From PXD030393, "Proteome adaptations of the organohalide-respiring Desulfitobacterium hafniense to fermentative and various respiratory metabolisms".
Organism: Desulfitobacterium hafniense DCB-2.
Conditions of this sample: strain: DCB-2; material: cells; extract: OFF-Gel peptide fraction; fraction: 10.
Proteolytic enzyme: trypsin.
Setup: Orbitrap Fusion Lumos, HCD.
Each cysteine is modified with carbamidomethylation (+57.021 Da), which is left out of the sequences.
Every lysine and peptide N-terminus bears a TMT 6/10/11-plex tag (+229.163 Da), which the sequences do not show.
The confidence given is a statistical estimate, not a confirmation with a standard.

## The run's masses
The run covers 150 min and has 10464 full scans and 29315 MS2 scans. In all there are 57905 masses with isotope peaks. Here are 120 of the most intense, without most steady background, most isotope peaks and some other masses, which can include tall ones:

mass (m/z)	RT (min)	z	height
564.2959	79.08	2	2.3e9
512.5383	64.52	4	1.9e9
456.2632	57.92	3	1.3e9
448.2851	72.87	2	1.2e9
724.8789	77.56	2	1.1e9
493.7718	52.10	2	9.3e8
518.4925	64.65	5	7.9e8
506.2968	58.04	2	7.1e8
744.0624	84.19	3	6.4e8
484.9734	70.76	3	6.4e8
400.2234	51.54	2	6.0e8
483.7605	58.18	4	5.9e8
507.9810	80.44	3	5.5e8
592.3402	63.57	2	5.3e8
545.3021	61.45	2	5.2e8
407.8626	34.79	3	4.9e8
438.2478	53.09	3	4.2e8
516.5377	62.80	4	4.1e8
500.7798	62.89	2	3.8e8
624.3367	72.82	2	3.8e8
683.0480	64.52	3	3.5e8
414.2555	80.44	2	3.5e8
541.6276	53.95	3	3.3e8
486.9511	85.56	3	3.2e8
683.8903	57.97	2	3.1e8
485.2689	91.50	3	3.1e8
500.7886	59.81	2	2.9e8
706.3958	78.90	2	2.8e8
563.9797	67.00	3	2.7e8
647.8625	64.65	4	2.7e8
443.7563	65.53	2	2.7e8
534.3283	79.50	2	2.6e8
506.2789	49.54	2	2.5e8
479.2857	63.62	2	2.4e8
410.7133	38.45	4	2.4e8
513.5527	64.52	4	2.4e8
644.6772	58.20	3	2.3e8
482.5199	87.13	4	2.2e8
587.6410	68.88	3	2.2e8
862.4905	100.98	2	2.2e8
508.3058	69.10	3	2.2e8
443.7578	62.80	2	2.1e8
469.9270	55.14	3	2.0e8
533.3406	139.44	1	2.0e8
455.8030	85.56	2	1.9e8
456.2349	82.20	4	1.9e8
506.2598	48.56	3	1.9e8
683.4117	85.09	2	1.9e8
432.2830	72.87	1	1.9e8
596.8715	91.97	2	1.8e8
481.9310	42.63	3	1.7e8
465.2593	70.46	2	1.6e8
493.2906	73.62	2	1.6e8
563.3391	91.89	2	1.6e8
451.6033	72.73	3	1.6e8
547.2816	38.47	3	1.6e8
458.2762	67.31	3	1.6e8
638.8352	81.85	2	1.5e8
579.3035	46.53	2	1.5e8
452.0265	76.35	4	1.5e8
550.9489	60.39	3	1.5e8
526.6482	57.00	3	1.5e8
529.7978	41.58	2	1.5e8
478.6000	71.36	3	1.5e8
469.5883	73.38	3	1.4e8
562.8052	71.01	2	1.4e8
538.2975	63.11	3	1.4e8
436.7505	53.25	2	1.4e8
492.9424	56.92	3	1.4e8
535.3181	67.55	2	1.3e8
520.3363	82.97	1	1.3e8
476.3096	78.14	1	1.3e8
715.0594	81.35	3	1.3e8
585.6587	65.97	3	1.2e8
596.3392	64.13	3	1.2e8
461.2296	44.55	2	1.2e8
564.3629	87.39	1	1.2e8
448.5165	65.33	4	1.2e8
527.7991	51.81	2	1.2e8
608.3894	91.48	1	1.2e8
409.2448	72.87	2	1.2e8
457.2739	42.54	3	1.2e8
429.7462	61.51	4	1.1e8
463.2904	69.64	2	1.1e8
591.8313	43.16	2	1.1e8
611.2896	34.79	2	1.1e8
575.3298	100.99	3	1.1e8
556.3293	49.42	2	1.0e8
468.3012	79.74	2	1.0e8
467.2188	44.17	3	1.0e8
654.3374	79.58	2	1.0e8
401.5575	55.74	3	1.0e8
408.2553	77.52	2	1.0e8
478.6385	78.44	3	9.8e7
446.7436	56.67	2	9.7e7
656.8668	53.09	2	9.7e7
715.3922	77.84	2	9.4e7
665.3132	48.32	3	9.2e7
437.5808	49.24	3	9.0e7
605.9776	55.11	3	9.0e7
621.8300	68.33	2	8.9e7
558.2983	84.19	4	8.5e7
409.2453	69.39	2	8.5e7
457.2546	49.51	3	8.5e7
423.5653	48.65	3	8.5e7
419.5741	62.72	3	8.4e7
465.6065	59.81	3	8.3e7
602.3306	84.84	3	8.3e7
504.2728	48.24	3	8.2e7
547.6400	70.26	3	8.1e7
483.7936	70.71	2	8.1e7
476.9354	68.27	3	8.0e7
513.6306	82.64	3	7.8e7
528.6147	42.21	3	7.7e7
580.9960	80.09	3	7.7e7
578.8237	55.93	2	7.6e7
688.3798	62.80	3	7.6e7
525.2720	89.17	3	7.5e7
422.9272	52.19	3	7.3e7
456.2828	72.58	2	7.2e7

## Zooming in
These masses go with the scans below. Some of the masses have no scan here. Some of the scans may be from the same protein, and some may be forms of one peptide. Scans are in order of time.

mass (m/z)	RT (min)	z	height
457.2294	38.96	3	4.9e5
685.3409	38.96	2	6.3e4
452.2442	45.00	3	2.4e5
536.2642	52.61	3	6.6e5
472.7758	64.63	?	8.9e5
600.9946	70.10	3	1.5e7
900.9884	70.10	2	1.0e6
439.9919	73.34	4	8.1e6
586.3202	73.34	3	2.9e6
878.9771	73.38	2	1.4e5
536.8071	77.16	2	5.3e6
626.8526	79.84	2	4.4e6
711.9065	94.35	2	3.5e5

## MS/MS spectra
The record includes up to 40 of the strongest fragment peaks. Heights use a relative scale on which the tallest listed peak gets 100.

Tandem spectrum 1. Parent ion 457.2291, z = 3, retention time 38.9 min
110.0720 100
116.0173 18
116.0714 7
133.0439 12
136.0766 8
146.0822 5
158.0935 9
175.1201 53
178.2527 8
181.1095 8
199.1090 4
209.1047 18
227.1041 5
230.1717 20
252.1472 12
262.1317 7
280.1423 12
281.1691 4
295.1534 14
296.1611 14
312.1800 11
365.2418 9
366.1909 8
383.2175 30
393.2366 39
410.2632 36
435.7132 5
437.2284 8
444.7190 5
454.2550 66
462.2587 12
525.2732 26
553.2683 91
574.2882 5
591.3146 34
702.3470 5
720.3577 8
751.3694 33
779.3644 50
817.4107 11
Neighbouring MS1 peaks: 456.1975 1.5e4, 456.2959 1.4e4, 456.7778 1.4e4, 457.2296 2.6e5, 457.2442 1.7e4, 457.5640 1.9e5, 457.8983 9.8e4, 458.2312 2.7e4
Fragment annotation: 110.0720 -> immonium H; 133.0439 -> immonium C(cam); 136.0766 -> immonium Y; 158.0935 -> y1-NH3; 175.1201 -> y1; 181.1095 -> int(HA-CO); 199.1090 -> int(PE-CO); 209.1047 -> int(HA); 227.1041 -> int(PE); 230.1717 -> whole tag; 280.1423 -> int(HAA); 295.1534 -> y2-NH3; 296.1611 -> y5++; 312.1800 -> y2; 365.2418 -> a1; 366.1909 -> y3-NH3; 383.2175 -> y3; 393.2366 -> b1; 437.2284 -> y4-NH3; 454.2550 -> y4; 525.2732 -> a2; 553.2683 -> b2; 574.2882 -> y5-NH3; 591.3146 -> y5; 702.3470 -> y6-H2O; 720.3577 -> y6; 751.3694 -> a4; 779.3644 -> b4; 817.4107 -> y7
Assignment: YCPEHAAHR (confidence 99%)
From: YgjP-like metallopeptidase domain-containing protein (Dhaf_0373, B8G1R7)

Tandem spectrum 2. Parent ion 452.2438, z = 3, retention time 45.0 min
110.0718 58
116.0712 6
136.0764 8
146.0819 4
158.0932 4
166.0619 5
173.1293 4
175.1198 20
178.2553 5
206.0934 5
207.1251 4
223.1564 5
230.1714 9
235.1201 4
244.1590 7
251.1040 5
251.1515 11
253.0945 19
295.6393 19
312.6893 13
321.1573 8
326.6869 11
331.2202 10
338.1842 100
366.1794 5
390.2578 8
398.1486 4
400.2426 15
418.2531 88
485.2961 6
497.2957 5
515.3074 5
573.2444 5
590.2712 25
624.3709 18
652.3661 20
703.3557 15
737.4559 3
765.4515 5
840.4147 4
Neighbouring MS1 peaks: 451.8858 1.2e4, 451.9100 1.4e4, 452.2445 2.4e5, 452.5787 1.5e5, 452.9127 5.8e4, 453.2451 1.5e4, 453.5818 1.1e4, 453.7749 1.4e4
Fragment annotation: 110.0718 -> immonium H; 136.0764 -> immonium Y; 158.0932 -> y1-NH3; 175.1198 -> y1; 207.1251 -> int(PH-CO); 223.1564 -> int(HL-CO); 230.1714 -> whole tag; 235.1201 -> int(PH); 251.1515 -> int(HL); 253.0945 -> int(HD); 295.6393 -> y4++; 321.1573 -> y2-NH3; 326.6869 -> b4++; 331.2202 -> b1; 338.1842 -> y2; 366.1794 -> int(LHD); 390.2578 -> a2; 400.2426 -> b2-H2O; 418.2531 -> b2; 497.2957 -> b3-H2O; 515.3074 -> b3; 573.2444 -> y4-NH3; 590.2712 -> y4; 624.3709 -> a4; 652.3661 -> b4; 703.3557 -> y5; 737.4559 -> a5; 765.4515 -> b5; 840.4147 -> y6
Assignment: TSPHLHDYR (confidence 99%)
From: tetrahydrofolate synthase (Dhaf_4360, B8FVG3)

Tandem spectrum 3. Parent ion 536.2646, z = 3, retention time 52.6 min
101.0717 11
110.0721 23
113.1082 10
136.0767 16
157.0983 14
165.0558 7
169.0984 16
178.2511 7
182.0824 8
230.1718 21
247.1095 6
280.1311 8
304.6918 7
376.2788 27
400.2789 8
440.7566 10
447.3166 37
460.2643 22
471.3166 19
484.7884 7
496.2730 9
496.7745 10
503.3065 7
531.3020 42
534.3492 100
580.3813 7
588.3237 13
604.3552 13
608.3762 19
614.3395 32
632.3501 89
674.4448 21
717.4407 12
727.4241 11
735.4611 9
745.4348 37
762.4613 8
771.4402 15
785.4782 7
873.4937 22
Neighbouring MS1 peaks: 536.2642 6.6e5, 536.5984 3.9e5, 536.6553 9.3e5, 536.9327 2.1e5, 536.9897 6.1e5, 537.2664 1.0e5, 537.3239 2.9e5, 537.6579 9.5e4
Fragment annotation: 101.0717 -> immonium Q; 110.0721 -> immonium H; 136.0767 -> immonium Y; 182.0824 -> y1; 230.1718 -> whole tag; 304.6918 -> b4++; 400.2789 -> b2; 471.3166 -> b3; 496.2730 -> b7-H2O++; 496.7745 -> b7-H2O++ 13C; 580.3813 -> a4; 608.3762 -> b4; 771.4402 -> b5
Assignment: VAAHYHTQCQY (confidence 65%)
From: Molybdopterin oxidoreductase (Dhaf_3153, B8G1C3), if the peptide is right

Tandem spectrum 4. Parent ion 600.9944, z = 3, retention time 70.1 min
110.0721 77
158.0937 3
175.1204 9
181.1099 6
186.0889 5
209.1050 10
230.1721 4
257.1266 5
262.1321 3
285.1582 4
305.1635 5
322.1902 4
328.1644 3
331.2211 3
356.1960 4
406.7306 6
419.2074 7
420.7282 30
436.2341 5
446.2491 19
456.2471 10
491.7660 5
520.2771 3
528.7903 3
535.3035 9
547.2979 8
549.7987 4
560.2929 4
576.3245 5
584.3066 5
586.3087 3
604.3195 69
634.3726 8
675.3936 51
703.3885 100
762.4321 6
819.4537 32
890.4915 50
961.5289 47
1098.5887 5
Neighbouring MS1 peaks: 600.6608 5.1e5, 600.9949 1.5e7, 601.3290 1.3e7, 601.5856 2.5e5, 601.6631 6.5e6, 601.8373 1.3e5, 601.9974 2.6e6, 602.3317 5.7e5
Fragment annotation: 110.0721 -> immonium H; 158.0937 -> y1-NH3; 175.1204 -> y1; 181.1099 -> int(HA-CO); 186.0889 -> int(GQ); 209.1050 -> int(HA); 230.1721 -> whole tag; 257.1266 -> int(AGQ); 285.1582 -> int(GQV); 305.1635 -> y2-NH3; 322.1902 -> y2; 328.1644 -> int(AAGQ); 331.2211 -> b1; 356.1960 -> int(AGQV); 419.2074 -> y3-NH3; 420.7282 -> b6++; 436.2341 -> y3; 446.2491 -> b2; 456.2471 -> b7++; 491.7660 -> b8++; 520.2771 -> b9++; 535.3035 -> y4; 547.2979 -> b3; 549.7987 -> y10++; 576.3245 -> a4; 584.3066 -> b10++; 586.3087 -> b4-H2O; 604.3195 -> b4; 634.3726 -> y5; 675.3936 -> a5; 703.3885 -> b5; 762.4321 -> y6; 819.4537 -> y7; 890.4915 -> y8; 961.5289 -> y9; 1098.5887 -> y10
Assignment: TDTGVHAAGQVVNFR (confidence 99%)
From: tRNA pseudouridine synthase A (truA, B8FTY6)

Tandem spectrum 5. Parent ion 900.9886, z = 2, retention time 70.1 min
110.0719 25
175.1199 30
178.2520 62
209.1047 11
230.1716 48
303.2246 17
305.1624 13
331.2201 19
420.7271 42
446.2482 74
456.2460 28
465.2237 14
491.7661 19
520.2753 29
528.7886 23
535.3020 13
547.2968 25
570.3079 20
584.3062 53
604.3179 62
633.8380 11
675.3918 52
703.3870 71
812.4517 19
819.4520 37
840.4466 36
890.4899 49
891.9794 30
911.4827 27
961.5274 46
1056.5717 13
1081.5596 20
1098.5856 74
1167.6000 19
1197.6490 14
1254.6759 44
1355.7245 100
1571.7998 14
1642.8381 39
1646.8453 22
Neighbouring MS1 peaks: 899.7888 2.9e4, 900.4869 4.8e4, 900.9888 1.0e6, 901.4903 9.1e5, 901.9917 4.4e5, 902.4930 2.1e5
The same neutral mass as scan 4, in a different charge state and at about the same time. Recurring here: scan 4's b9++, b10++, y1, y4, y7, y8, y9 and y10.
Fragment annotation: 110.0719 -> immonium H; 175.1199 -> y1; 209.1047 -> int(HA); 230.1716 -> whole tag; 303.2246 -> a1; 305.1624 -> y2-NH3; 331.2201 -> b1; 446.2482 -> b2; 456.2460 -> b7++; 491.7661 -> b8++; 520.2753 -> b9++; 535.3020 -> y4; 547.2968 -> b3; 584.3062 -> b10++; 604.3179 -> b4; 633.8380 -> b11++; 675.3918 -> a5; 703.3870 -> b5; 812.4517 -> a6; 819.4520 -> y7; 840.4466 -> b6; 890.4899 -> y8; 891.9794 -> precursor-H2O++; 911.4827 -> b7; 961.5274 -> y9; 1081.5596 -> y10-NH3; 1098.5856 -> y10; 1167.6000 -> b10; 1197.6490 -> y11; 1254.6759 -> y12; 1355.7245 -> y13
Assignment: TDTGVHAAGQVVNFR (confidence 99%)
From: tRNA pseudouridine synthase A (truA, B8FTY6)

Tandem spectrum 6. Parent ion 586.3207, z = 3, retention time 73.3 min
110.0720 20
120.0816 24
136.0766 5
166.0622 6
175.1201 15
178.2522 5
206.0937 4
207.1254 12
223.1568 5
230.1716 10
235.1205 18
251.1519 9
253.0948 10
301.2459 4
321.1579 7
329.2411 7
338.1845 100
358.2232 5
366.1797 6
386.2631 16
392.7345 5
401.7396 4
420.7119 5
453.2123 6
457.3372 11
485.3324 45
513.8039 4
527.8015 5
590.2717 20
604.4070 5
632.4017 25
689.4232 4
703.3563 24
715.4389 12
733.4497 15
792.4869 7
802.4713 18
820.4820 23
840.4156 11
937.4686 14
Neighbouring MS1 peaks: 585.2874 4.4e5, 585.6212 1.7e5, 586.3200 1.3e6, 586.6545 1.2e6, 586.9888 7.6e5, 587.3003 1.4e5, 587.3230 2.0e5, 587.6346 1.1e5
Compared with scan 2, this peptide measures about 402.23 Da heavier. Shared peaks include scan 2's y1, y2, y4, y5 and y6. Moved by the same mass, divided by the ion's charge: that scan's b1 to 733.4497 (b5 here), b2 to 820.4820 (b6 here), b4++ to 527.8015 (b8++ here).
Fragment annotation: 110.0720 -> immonium H; 120.0816 -> immonium F; 136.0766 -> immonium Y; 175.1201 -> y1; 207.1254 -> int(PH-CO); 223.1568 -> int(HL-CO); 230.1716 -> whole tag; 235.1205 -> int(PH); 251.1519 -> int(HL); 253.0948 -> int(HD); 301.2459 -> a1; 321.1579 -> y2-NH3; 329.2411 -> b1; 338.1845 -> y2; 366.1797 -> int(LHD); 386.2631 -> b2; 420.7119 -> y6++; 453.2123 -> y3; 457.3372 -> a3; 485.3324 -> b3; 527.8015 -> b8++; 590.2717 -> y4; 604.4070 -> a4; 632.4017 -> b4; 703.3563 -> y5; 715.4389 -> b5-H2O; 733.4497 -> b5; 792.4869 -> a6; 802.4713 -> b6-H2O; 820.4820 -> b6; 840.4156 -> y6; 937.4686 -> y7
Assignment: VGVFTSPHLHDYR (confidence 99%)
From: tetrahydrofolate synthase (Dhaf_4360, B8FVG3)

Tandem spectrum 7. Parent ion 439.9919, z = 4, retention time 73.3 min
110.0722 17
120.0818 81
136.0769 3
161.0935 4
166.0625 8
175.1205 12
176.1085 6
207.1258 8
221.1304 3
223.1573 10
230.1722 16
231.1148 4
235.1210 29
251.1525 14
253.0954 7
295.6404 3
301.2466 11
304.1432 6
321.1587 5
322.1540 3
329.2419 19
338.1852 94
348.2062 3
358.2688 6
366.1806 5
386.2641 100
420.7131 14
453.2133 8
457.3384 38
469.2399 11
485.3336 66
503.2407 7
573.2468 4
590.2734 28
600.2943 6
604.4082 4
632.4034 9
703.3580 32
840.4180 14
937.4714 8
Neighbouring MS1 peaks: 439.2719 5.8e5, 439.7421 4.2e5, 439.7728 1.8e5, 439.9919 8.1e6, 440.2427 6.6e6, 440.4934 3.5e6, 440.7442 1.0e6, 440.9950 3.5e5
The same neutral mass as scan 6, in a different charge state and at about the same time. Shared peaks include that scan's y1, y2, y3, y4, y5, y6, y6++ and y7.
Fragment annotation: 110.0722 -> immonium H; 120.0818 -> immonium F; 136.0769 -> immonium Y; 175.1205 -> y1; 207.1258 -> int(PH-CO); 223.1573 -> int(HL-CO); 230.1722 -> whole tag; 235.1210 -> int(PH); 251.1525 -> int(HL); 253.0954 -> int(HD); 295.6404 -> y4++; 301.2466 -> a1; 304.1432 -> int(SPH-H2O); 321.1587 -> y2-NH3; 322.1540 -> int(SPH); 329.2419 -> b1; 338.1852 -> y2; 348.2062 -> int(PHL); 358.2688 -> a2; 366.1806 -> int(LHD); 386.2641 -> b2; 420.7131 -> y6++; 453.2133 -> y3; 457.3384 -> a3; 469.2399 -> y7++; 485.3336 -> b3; 503.2407 -> int(HLHD); 573.2468 -> y4-NH3; 590.2734 -> y4; 600.2943 -> int(PHLHD); 604.4082 -> a4; 632.4034 -> b4; 703.3580 -> y5; 840.4180 -> y6; 937.4714 -> y7
Assignment: VGVFTSPHLHDYR (confidence 99%)
From: tetrahydrofolate synthase (Dhaf_4360, B8FVG3)

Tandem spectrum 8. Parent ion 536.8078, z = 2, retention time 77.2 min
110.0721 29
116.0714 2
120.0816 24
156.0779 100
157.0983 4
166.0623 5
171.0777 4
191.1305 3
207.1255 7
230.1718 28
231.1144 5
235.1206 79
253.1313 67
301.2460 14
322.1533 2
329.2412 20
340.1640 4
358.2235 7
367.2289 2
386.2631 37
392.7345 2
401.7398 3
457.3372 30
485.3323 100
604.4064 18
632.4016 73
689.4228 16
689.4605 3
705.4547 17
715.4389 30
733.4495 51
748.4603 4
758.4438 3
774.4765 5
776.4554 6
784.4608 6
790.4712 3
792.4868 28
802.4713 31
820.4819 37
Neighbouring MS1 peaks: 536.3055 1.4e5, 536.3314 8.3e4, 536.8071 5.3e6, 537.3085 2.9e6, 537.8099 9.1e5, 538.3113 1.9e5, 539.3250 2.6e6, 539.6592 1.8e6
Relative to scan 7, the neutral mass is about 684.34 Da lighter. Shared peaks include scan 7's b1, b2, b3 and b4. Moved by the same mass: that scan's y6 to 156.0779 (y1 here), y7 to 253.1313 (y2 here).
Fragment annotation: 110.0721 -> immonium H; 120.0816 -> immonium F; 156.0779 -> y1; 157.0983 -> int(GV); 230.1718 -> whole tag; 235.1206 -> y2-H2O; 253.1313 -> y2; 301.2460 -> a1; 322.1533 -> y3-H2O; 329.2412 -> b1; 340.1640 -> y3; 386.2631 -> b2; 457.3372 -> a3; 485.3323 -> b3; 604.4064 -> a4; 632.4016 -> b4; 705.4547 -> a5; 715.4389 -> b5-H2O; 733.4495 -> b5; 792.4868 -> a6; 802.4713 -> b6-H2O; 820.4819 -> b6
Assignment: VGVFTSPH (confidence 99%)
From: tetrahydrofolate synthase (Dhaf_4360, B8FVG3)

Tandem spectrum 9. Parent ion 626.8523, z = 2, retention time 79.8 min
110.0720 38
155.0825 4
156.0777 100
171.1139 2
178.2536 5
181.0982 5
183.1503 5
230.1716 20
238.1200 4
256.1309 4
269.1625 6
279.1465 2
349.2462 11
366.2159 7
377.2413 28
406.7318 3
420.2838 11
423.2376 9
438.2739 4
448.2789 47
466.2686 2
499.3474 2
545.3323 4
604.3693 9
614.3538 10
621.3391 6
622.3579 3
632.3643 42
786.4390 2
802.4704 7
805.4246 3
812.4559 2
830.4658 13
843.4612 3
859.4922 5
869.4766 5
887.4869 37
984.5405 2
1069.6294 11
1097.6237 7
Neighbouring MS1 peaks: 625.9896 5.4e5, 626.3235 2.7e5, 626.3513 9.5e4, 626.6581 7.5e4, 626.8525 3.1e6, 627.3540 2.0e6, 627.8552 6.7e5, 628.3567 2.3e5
Fragment annotation: 110.0720 -> immonium H; 155.0825 -> int(GP); 156.0777 -> y1; 230.1716 -> whole tag; 238.1200 -> int(APS-H2O); 256.1309 -> int(APS); 269.1625 -> y2; 349.2462 -> a1; 366.2159 -> y3; 377.2413 -> b1; 420.2838 -> a2; 423.2376 -> y4; 448.2789 -> b2; 466.2686 -> int(PTGPL); 545.3323 -> b3; 604.3693 -> a4; 614.3538 -> b4-H2O; 621.3391 -> y6; 632.3643 -> b4; 802.4704 -> a6; 805.4246 -> y8; 812.4559 -> b6-H2O; 830.4658 -> b6; 859.4922 -> a7; 869.4766 -> b7-H2O; 887.4869 -> b7; 984.5405 -> b8; 1069.6294 -> a9; 1097.6237 -> b9
Assignment: FAPSPTGPLH (confidence 99%)
From: Glutamate--tRNA ligase (gltX, Q250Q8)

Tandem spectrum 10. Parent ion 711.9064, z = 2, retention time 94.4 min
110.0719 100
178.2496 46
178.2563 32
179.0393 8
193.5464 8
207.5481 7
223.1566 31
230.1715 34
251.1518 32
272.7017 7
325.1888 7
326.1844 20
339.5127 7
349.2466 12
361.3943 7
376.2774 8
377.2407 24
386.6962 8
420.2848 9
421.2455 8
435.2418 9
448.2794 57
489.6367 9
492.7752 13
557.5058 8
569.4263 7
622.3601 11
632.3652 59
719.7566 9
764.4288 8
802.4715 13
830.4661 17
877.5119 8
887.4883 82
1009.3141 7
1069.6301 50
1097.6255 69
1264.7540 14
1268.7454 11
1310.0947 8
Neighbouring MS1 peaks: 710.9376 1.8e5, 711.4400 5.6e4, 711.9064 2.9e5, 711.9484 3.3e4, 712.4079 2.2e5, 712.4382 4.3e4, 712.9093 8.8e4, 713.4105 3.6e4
Relative to scan 9, this peptide measures about 170.11 Da heavier. The peaks in common include scan 9's b1, b2, b4, b6, b7 and b9. Shifted by that mass: that scan's y1 to 326.1844 (y3 here).
Fragment annotation: 110.0719 -> immonium H; 223.1566 -> int(LH-CO); 230.1715 -> whole tag; 251.1518 -> int(LH); 326.1844 -> y3; 349.2466 -> a1; 377.2407 -> b1; 420.2848 -> a2; 448.2794 -> b2; 632.3652 -> b4; 802.4715 -> a6; 830.4661 -> b6; 887.4883 -> b7; 1069.6301 -> a9; 1097.6255 -> b9
Assignment: FAPSPTGPLHIG (confidence 99%)
From: Glutamate--tRNA ligase (gltX, Q250Q8)

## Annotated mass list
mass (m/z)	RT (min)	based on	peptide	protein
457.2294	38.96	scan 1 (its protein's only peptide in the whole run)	YCPEHAAHR	YgjP-like metallopeptidase domain-containing protein (B8G1R7) (rests on one peptide)
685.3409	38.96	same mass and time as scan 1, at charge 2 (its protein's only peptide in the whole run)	YCPEHAAHR	YgjP-like metallopeptidase domain-containing protein (B8G1R7) (rests on one peptide)
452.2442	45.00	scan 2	TSPHLHDYR	tetrahydrofolate synthase (B8FVG3)
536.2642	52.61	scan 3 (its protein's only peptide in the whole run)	VAAHYHTQCQY (uncertain)	Molybdopterin oxidoreductase (B8G1C3), if the peptide is right (rests on one peptide)
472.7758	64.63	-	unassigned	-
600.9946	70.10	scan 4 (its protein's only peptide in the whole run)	TDTGVHAAGQVVNFR	truA (rests on one peptide)
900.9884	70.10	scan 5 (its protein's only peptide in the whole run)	TDTGVHAAGQVVNFR	truA (rests on one peptide)
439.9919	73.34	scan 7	VGVFTSPHLHDYR	tetrahydrofolate synthase (B8FVG3)
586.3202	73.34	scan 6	VGVFTSPHLHDYR	tetrahydrofolate synthase (B8FVG3)
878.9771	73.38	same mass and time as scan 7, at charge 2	VGVFTSPHLHDYR	tetrahydrofolate synthase (B8FVG3)
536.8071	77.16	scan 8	VGVFTSPH	tetrahydrofolate synthase (B8FVG3)
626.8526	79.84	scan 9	FAPSPTGPLH	gltX
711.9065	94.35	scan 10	FAPSPTGPLHIG	gltX

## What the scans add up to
- Scans 2, 6, 7 and 8: 3 peptides of tetrahydrofolate synthase (Dhaf_4360, B8FVG3). These scans cover residues 93-105 of its 459 residues.
- Scans 9 and 10: 2 peptides of Glutamate--tRNA ligase (gltX, Q250Q8). These scans cover residues 6-17 of its 488 residues.